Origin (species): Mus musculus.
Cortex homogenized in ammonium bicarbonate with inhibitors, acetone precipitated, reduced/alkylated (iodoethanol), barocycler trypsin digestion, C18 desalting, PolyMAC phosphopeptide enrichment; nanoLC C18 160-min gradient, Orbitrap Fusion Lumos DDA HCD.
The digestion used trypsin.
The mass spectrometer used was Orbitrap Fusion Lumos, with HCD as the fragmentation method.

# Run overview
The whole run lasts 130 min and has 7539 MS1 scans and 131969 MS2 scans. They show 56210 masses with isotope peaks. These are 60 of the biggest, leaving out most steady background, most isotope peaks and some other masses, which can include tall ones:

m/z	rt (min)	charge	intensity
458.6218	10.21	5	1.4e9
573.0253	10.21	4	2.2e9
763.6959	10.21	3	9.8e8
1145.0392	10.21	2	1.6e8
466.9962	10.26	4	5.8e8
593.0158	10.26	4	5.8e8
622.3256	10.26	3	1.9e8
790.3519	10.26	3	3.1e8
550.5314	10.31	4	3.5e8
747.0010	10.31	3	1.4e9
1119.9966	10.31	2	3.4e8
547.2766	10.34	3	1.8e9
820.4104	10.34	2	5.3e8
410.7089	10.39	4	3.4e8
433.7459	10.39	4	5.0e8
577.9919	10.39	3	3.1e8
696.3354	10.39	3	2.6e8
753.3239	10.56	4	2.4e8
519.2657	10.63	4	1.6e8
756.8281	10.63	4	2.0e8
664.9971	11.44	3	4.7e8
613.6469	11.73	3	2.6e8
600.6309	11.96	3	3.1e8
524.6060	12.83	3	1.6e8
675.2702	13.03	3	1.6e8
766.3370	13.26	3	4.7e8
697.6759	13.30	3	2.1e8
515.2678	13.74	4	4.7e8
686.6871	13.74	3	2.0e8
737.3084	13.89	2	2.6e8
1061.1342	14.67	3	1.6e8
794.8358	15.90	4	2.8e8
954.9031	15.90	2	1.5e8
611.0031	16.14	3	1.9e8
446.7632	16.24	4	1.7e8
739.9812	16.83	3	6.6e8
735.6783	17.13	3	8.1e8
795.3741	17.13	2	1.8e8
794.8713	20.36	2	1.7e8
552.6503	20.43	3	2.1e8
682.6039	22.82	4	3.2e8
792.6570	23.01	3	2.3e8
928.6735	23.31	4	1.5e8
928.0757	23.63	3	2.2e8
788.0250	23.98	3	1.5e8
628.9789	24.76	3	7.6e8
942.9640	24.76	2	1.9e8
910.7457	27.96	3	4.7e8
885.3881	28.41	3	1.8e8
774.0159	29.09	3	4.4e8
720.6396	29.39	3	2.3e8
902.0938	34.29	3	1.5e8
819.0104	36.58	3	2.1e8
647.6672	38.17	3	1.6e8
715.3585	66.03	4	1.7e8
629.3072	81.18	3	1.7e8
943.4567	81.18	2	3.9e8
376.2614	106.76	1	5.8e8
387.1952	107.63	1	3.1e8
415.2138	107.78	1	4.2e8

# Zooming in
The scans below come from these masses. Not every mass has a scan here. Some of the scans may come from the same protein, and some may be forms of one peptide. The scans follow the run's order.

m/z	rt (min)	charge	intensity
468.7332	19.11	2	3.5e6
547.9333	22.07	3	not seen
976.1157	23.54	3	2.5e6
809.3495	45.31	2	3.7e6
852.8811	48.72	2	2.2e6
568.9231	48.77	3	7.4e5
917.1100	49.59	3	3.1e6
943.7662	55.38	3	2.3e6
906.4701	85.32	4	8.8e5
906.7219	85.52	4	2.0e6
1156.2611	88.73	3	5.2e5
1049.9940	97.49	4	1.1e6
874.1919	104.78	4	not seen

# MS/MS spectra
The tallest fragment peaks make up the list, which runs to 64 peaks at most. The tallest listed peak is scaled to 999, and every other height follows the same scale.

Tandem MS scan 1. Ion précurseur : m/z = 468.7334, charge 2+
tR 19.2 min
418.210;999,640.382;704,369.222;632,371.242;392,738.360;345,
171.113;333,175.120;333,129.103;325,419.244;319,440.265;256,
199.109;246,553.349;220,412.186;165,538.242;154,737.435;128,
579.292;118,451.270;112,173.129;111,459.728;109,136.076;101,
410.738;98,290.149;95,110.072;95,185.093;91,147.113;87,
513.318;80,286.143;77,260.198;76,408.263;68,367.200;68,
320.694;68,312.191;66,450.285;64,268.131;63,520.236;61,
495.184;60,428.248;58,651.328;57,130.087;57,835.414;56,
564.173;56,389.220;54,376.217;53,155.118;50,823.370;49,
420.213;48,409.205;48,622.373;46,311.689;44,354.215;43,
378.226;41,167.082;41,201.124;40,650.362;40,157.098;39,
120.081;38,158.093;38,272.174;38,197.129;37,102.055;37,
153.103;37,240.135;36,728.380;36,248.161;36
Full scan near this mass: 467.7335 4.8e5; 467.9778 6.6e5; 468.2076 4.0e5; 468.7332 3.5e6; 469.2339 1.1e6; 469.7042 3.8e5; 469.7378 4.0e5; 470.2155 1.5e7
Fragment assignments: 175.120 is y1, 371.242 is y3, 538.242 is y4, 651.328 is y5, 738.360 is y6, 835.414 is y7, 418.210 is y7^2, 199.109 is b2, 286.143 is b3, 158.093 is y1-NH3, 354.215 is y3-NH3, 440.265 is y4-H3PO4, 520.236 is y4-H2O, 553.349 is y5-H3PO4, 640.382 is y6-H3PO4, 320.694 is y6-H3PO4^2, 737.435 is y7-H3PO4, 369.222 is y7-H3PO4^2, 409.205 is y7-H2O^2, 268.131 is b3-H2O, 171.113 is a2, 459.728 is prec-H2O^2, 157.098 is PS-CO internal, 167.082 is PS-H2O internal, 173.129 is SI-CO internal, 185.093 is PS internal, 197.129 is PV internal, 201.124 is SI internal
Sequence: TPSIS(+79.97)PVR
Assignment confidence: 99%

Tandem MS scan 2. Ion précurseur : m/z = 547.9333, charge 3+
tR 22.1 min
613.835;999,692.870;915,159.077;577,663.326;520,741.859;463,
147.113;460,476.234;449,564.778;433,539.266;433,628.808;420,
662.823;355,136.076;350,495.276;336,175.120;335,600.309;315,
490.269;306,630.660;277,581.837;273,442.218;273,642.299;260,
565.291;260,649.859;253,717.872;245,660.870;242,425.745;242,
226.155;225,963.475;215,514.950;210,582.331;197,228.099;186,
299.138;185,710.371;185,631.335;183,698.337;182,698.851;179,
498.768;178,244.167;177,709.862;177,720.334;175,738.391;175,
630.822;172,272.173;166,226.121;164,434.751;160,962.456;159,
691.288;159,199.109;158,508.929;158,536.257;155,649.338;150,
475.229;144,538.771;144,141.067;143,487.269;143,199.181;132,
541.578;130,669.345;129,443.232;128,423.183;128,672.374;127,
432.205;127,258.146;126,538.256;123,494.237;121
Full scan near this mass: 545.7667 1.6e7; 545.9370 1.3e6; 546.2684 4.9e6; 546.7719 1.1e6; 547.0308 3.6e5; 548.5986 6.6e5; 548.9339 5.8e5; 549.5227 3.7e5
Fragment assignments: 147.113 is y1, 495.276 is y8^2, 662.823 is y11^2, 698.337 is y12^2, 741.859 is y13^2, 159.077 is b2, 691.288 is b13^2, 613.835 is y11-H3PO4^2, 630.822 is y11-CH4SO^2, 692.870 is y13-H3PO4^2, 709.862 is y13-CH4SO^2, 141.067 is b2-H2O, 228.099 is b3-H2O, 299.138 is b4-H2O, 642.299 is b13-H3PO4^2, 698.851 is b14-H3PO4^2, 663.326 is y11^2+i
Sequence: SASAPAS(+79.97)PREM(+15.99)ISLK at M+1
Assignment confidence: 70%
Lower-ranked matches: SASAPASPREM(+15.99)IS(+79.97)LK at M+1 (prob. 10%); something unlisted (prob. 20%)
Localization is not certain.

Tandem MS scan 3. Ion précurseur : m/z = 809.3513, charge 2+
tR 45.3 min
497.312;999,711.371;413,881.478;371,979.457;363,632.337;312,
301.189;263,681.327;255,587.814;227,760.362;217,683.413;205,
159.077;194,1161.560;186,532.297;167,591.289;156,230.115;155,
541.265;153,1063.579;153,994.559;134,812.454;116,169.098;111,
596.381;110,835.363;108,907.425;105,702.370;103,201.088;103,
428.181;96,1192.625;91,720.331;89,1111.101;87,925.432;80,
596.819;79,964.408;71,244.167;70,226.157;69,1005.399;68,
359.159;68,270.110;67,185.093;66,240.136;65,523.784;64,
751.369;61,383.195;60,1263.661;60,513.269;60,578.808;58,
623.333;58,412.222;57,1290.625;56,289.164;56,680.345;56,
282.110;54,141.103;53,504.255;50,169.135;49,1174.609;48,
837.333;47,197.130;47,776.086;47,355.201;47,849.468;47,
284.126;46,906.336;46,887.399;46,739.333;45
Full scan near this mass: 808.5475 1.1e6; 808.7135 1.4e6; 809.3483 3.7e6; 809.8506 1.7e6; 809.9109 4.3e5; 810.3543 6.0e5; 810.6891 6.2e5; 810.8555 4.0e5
Fragment assignments: 244.167 is y2, 301.189 is y3, 497.312 is y5, 596.381 is y6, 683.413 is y7, 812.454 is y8, 979.457 is y9, 159.077 is b2, 230.115 is b3, 359.159 is b4, 226.157 is y2-H2O, 881.478 is y9-H3PO4, 994.559 is y10-H3PO4, 1161.560 is y11-H3PO4, 681.327 is y13-H3PO4^2, 428.181 is b5-H3PO4, 541.265 is b6-H3PO4, 760.362 is prec-H3PO4^2, 169.135 is VP-CO internal, 197.130 is VP internal, 201.088 is AE internal
Sequence: SAAES(+79.97)IS(+79.97)ESVPVGPK
Assignment confidence: 98%

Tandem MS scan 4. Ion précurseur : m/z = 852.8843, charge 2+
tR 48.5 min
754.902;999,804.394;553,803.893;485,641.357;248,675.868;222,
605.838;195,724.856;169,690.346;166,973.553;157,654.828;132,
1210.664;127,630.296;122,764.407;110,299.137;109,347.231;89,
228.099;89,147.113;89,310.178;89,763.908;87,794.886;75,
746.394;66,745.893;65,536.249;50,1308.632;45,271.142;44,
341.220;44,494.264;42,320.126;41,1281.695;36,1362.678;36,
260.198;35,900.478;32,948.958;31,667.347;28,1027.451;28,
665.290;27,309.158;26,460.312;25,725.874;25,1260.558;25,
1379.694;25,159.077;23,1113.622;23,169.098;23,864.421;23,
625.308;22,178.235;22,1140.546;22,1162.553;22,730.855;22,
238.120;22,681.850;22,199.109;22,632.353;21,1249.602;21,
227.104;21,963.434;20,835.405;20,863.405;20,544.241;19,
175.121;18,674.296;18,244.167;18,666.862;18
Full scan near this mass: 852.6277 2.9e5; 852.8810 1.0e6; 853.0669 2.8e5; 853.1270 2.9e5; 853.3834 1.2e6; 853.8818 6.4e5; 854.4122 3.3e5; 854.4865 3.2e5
Fragment assignments: 147.113 is y1, 260.198 is y2, 347.231 is y3, 460.312 is y4, 973.553 is y8, 1140.546 is y9, 1308.632 is y11, 654.828 is y11^2, 1379.694 is y12, 690.346 is y12^2, 159.077 is b2, 1113.622 is y10-H3PO4, 1210.664 is y11-H3PO4, 605.838 is y11-H3PO4^2, 1281.695 is y12-H3PO4, 641.357 is y12-H3PO4^2, 724.856 is y13-H3PO4^2, 228.099 is b3-H3PO4, 299.137 is b4-H3PO4, 1260.558 is b12-H3PO4, 674.296 is b13-H3PO4^2, 803.893 is prec-H3PO4^2, 169.098 is AP internal, 804.394 is prec-H3PO4^2+i
Sequence: SAS(+79.97)APAS(+79.97)PREMISLK
Assignment confidence: 98%

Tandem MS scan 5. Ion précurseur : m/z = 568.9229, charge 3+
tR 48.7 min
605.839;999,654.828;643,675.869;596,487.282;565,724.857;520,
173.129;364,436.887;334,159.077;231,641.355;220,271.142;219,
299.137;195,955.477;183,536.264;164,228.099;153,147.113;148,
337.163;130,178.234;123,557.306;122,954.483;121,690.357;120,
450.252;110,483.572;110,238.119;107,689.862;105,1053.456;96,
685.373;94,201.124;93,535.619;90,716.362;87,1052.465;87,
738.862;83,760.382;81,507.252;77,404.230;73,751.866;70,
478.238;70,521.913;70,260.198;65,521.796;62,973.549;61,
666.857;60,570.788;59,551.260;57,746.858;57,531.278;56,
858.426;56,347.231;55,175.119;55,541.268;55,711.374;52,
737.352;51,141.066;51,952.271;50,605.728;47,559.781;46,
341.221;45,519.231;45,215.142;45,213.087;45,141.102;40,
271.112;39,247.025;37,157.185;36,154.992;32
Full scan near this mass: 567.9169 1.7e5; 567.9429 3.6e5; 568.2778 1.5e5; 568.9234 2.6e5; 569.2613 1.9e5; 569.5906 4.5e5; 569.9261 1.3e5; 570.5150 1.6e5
Same neutral mass as scan 4, in a different charge state and at about the same time. Recurring here: that scan's b2, y1, y2, y3, y8 and y11^2.
Fragment assignments: 147.113 is y1, 260.198 is y2, 347.231 is y3, 973.549 is y8, 487.282 is y8^2, 570.788 is y9^2, 654.828 is y11^2, 159.077 is b2, 521.796 is y9-H3PO4^2, 557.306 is y10-H3PO4^2, 605.839 is y11-H3PO4^2, 641.355 is y12-H3PO4^2, 724.857 is y13-H3PO4^2, 760.382 is y14-H3PO4^2, 141.066 is b2-H2O, 228.099 is b3-H3PO4, 299.137 is b4-H3PO4, 536.264 is prec-H3PO4^3, 173.129 is IS-CO internal, 201.124 is IS internal
Sequence: SAS(+79.97)APAS(+79.97)PREMISLK
Assignment confidence: 98%

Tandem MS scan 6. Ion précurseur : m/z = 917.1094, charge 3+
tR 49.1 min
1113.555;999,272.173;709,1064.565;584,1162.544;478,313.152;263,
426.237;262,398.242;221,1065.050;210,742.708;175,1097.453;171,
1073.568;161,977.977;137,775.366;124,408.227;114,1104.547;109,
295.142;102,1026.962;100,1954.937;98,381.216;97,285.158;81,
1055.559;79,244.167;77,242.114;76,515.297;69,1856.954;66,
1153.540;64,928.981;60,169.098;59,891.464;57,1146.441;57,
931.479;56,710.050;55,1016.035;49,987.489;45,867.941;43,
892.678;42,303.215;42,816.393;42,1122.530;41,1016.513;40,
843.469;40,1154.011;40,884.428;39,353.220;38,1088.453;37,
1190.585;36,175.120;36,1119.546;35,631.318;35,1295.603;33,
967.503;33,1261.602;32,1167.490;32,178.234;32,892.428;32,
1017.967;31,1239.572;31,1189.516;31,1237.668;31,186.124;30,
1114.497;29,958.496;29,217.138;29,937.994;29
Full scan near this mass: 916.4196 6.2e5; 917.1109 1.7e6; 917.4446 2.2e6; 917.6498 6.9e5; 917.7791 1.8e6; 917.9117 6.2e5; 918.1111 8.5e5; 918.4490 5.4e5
Fragment assignments: 175.120 is y1, 272.173 is y2, 515.297 is y4, 843.469 is y7, 958.496 is y8, 1162.544 is y20^2, 242.114 is b3, 313.152 is b4, 426.237 is b5, 1239.572 is b23^2, 1237.668 is y11-H3PO4, 1113.555 is y20-H3PO4^2, 1153.540 is y20-H2O^2, 295.142 is b4-H2O, 408.227 is b5-H2O, 1073.568 is b12-H2O, 1190.585 is b23-H3PO4^2, 285.158 is a4, 398.242 is a5, 169.098 is PA internal
Sequence: SGPALPPEGTLARS(+79.97)PS(+79.97)IDSIQKDPR
Assignment confidence: 85%
Lower-ranked matches: something unlisted (prob. 15%)

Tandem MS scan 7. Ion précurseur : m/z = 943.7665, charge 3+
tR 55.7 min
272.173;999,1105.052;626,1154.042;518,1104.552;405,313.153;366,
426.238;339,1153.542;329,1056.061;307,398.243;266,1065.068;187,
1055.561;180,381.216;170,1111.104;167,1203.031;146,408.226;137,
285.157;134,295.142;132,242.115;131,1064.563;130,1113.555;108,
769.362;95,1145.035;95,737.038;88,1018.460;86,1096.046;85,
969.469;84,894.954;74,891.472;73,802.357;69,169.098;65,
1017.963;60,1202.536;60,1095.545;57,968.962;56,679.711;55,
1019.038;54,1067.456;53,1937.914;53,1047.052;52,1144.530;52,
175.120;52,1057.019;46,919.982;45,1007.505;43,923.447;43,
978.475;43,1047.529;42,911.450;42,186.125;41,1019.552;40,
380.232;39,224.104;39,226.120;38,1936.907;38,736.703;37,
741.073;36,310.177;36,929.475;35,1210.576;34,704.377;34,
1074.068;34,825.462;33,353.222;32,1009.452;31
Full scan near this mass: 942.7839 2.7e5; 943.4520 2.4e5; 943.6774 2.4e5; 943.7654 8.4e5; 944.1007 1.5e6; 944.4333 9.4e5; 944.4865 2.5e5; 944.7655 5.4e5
Against scan 6, the neutral mass is about 79.97 Da heavier. Recurring here: scan 6's b3, b4, b5, y1 and y2. Shifted by that mass, divided by the ion's charge: scan 6's y7 to 923.447, y20^2 to 1202.536.
Fragment assignments: 175.120 is y1, 272.173 is y2, 923.447 is y7, 1202.536 is y20^2, 242.115 is b3, 313.153 is b4, 426.238 is b5, 825.462 is y7-H3PO4, 1153.542 is y20-H3PO4^2, 224.104 is b3-H2O, 295.142 is b4-H2O, 408.226 is b5-H2O, 285.157 is a4, 398.243 is a5, 226.120 is GPA internal, 1154.042 is y20-H3PO4^2+i, 1203.031 is y20^2+i
Sequence: SGPALPPEGTLARS(+79.97)PS(+79.97)IDS(+79.97)IQKDPR
Assignment confidence: 60%
Lower-ranked matches: SGPALPPEGT(+79.97)LARS(+79.97)PSIDS(+79.97)IQKDPR (prob. 20%); SGPALPPEGT(+79.97)LARSPS(+79.97)IDS(+79.97)IQKDPR (prob. 5%); something unlisted (prob. 15%)
Localization is not certain.

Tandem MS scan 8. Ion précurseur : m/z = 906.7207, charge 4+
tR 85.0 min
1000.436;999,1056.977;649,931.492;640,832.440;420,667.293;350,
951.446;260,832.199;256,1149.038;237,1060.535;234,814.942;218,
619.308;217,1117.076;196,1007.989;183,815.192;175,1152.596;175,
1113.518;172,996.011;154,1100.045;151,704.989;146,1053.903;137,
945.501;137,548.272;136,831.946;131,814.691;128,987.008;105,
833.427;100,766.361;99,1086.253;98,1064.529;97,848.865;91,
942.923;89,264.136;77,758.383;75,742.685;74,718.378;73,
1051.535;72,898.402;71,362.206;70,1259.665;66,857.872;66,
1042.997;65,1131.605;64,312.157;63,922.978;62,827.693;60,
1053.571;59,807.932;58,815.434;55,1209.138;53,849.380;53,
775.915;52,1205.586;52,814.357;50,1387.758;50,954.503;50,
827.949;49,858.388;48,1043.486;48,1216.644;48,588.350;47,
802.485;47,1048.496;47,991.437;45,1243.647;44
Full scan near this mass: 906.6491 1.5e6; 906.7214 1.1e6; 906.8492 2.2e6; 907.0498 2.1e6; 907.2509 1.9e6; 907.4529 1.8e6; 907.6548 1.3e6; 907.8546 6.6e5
Fragment assignments: no ion series assigned
Sequence: none found

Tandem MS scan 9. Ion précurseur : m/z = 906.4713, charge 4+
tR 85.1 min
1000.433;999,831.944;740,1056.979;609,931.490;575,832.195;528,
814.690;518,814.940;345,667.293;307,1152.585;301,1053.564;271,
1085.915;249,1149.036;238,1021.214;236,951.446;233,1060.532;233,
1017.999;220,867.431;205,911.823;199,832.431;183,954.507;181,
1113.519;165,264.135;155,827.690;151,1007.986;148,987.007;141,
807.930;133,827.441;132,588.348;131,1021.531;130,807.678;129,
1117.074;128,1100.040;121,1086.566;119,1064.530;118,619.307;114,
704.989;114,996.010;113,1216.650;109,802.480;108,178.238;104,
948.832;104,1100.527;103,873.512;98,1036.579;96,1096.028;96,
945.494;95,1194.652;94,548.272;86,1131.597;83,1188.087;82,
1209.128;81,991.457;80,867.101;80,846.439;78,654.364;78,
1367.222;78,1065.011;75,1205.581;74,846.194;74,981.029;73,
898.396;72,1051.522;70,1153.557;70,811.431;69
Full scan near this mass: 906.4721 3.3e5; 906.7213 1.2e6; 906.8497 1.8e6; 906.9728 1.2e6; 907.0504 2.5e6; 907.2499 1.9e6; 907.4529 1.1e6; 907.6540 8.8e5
Fragment assignments: 588.348 is y5, 802.480 is y7, 873.512 is y8, 1036.579 is y9, 1194.652 is y11, 654.364 is y12^2, 981.029 is y18^2, 1216.650 is y23^2, 811.431 is y23^3, 1367.222 is y26^2, 911.823 is y26^3, 954.507 is y27^3, 1021.214 is y29^3, 1053.564 is y30^3, 1085.915 is y31^3, 814.690 is y31^4, 1064.530 is b20^2, 814.940 is y31^4+i
Sequence: VTS(+79.97)PPTVQSTISSSPIHQLSSTIGTYATLSPTKR
Assignment confidence: 65%
Lower-ranked matches: VT(+79.97)SPPTVQSTISSSPIHQLSSTIGTYATLSPTKR (prob. 10%); VTSPPT(+79.97)VQSTISSSPIHQLSSTIGTYATLSPTKR (prob. 5%); something unlisted (prob. 20%)
Localization is not certain.

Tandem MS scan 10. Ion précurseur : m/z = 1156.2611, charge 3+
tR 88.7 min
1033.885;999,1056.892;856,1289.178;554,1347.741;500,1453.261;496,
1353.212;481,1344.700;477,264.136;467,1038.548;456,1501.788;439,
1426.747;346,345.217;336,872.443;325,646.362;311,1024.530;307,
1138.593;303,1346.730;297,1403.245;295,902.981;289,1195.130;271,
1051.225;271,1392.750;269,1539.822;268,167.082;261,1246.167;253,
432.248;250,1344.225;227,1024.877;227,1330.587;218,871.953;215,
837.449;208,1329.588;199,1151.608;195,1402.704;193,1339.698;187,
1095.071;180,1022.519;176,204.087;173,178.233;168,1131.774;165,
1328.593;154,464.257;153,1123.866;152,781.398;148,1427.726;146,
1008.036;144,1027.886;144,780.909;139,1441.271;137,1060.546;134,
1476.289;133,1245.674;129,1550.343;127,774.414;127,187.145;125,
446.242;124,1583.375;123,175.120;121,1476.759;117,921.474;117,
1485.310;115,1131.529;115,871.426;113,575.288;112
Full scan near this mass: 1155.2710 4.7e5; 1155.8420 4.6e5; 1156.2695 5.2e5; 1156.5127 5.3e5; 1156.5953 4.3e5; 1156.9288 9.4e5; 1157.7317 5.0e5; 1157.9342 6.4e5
Fragment assignments: 345.217 is y3, 432.248 is y4, 1038.548 is y10, 1151.608 is y11, 1339.698 is y13, 1426.747 is y14, 1539.822 is y15, 902.981 is y17^2, 1008.036 is y19^2, 1095.071 is y21^2, 1138.593 is y22^2, 1195.130 is y23^2, 1245.674 is y24^2, 1289.178 is y25^2, 1353.212 is y26^2, 1453.261 is y28^2, 1501.788 is y29^2, 1550.343 is y30^2, 1033.885 is y30^3, 1344.700 is y26-NH3^2, 464.257 is b5-H3PO4, 1246.167 is y24^2+i
Sequence: VTS(+79.97)PPTVQSTISSSPIHQLSSTIGTYATLSPTK
Assignment confidence: 80%
Lower-ranked matches: VT(+79.97)SPPTVQSTISSSPIHQLSSTIGTYATLSPTK (prob. 15%)
Localization is not certain.

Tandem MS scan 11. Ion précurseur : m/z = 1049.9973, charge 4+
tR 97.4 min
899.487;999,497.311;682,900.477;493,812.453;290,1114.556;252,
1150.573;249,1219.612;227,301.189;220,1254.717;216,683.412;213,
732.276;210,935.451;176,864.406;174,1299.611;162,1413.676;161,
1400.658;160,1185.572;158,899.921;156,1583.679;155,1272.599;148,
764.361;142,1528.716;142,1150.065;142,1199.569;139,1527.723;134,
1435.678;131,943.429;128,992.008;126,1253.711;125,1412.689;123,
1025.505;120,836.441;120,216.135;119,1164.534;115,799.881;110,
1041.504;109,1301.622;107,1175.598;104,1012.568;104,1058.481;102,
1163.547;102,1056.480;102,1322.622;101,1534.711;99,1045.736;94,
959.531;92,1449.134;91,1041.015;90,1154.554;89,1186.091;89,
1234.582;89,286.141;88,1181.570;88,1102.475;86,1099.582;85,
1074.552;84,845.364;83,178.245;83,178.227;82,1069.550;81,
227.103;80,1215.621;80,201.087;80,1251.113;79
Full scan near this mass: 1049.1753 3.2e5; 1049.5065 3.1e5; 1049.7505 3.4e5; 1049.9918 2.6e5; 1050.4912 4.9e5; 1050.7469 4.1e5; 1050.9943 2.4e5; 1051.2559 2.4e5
Fragment assignments: 301.189 is y3, 497.311 is y5, 683.412 is y7, 812.453 is y8, 899.487 is y9, 1012.568 is y10, 1163.547 is y22^2, 1234.582 is y24^2, 286.141 is b3, 1069.550 is b9, 1299.611 is b11, 1412.689 is b12, 1527.723 is b13, 764.361 is b13^2, 799.881 is b14^2, 864.406 is b15^2, 899.921 is b16^2, 935.451 is b17^2, 1058.481 is b19^2, 1114.556 is y22-H3PO4^2, 1150.065 is y23-H3PO4^2, 1185.572 is y24-H3PO4^2, 1583.679 is b29-NH3^2, 201.087 is AE internal, 1150.573 is y23-H3PO4^2+i, 1528.716 is b13+i
Sequence: AVDWIFSHIDDLDAEAAMDISEGRS(+79.97)AAESISESVPVGPK at M+2
Assignment confidence: 35%
Lower-ranked matches: AVDWIFSHIDDLDAEAAMDIS(+79.97)EGRSAAESISESVPVGPK at M+2 (prob. 30%); AVDWIFSHIDDLDAEAAMDISEGRSAAES(+79.97)ISESVPVGPK at M+2 (prob. 25%)
Localization is not certain.

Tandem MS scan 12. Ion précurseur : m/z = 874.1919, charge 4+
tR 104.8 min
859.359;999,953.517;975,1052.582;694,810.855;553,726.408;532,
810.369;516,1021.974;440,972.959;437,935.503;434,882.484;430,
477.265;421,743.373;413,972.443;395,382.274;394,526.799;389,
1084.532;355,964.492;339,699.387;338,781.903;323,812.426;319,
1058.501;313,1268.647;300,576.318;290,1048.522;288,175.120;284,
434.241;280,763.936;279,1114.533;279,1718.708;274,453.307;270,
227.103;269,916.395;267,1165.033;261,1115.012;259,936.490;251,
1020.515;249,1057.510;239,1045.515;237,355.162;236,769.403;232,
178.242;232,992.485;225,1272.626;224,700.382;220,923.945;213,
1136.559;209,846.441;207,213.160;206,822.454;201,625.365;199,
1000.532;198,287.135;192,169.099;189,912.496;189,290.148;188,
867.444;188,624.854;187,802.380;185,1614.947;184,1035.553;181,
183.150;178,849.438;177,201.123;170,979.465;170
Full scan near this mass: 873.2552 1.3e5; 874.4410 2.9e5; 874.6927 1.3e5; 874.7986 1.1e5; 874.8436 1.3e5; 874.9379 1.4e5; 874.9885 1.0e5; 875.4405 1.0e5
Fragment assignments: 175.120 is y1, 290.148 is y2, 743.373 is y6, 859.359 is y14^2, 972.443 is y16^2, 1021.974 is y17^2, 1165.033 is y20^2, 769.403 is b7, 882.484 is b8, 953.517 is b9, 1052.582 is b10, 810.369 is y14-H3PO4^2, 935.503 is b9-H2O, 936.490 is b9-NH3, 1035.553 is b10-NH3, 287.135 is TNA internal
Sequence: MPIIQDALAVLTNAVIIPHSGWENS(+79.97)PLQDDR
Assignment confidence: 70%
Lower-ranked matches: MPIIQDALAVLTNAVIIPHS(+79.97)GWENSPLQDDR (prob. 20%)
Localization is not certain.

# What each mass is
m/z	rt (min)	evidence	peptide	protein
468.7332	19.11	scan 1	TPSIS(+79.97)PVR	Ctnnd2
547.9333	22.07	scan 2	SASAPAS(+79.97)PREM(+15.99)ISLK at M+1 (site uncertain)	Ctnnd2
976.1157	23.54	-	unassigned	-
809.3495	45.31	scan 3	SAAES(+79.97)IS(+79.97)ESVPVGPK	Usp5
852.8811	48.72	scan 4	SAS(+79.97)APAS(+79.97)PREMISLK	Ctnnd2
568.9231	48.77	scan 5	SAS(+79.97)APAS(+79.97)PREMISLK	Ctnnd2
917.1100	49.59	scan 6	SGPALPPEGTLARS(+79.97)PS(+79.97)IDSIQKDPR	Ctnnd2
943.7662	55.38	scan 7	SGPALPPEGTLARS(+79.97)PS(+79.97)IDS(+79.97)IQKDPR (site uncertain)	Ctnnd2
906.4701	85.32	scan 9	VTS(+79.97)PPTVQSTISSSPIHQLSSTIGTYATLSPTKR (uncertain)	Ctnnd2, if the peptide is right
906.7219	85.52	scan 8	unassigned	-
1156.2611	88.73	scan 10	VTS(+79.97)PPTVQSTISSSPIHQLSSTIGTYATLSPTK (site uncertain)	Ctnnd2
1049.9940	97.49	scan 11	AVDWIFSHIDDLDAEAAMDISEGRS(+79.97)AAESISESVPVGPK at M+2 (site uncertain)	Usp5
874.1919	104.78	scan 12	MPIIQDALAVLTNAVIIPHSGWENS(+79.97)PLQDDR (site uncertain)	Ctnnd2

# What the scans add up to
- Scans 1, 2, 4, 5, 6, 7, 10 and 12: 5 peptides of Catenin delta-2 (Ctnnd2, O35927). These scans cover residues 328-360, 516-540, 669-699, 1078-1085 and 1092-1106 of its 1247 residues. Scan 9 may belong here too.
- Scans 3 and 11: 2 peptides of Ubiquitin carboxyl-terminal hydrolase 5 (Usp5, P56399). These scans cover residues 755-793 of its 858 residues.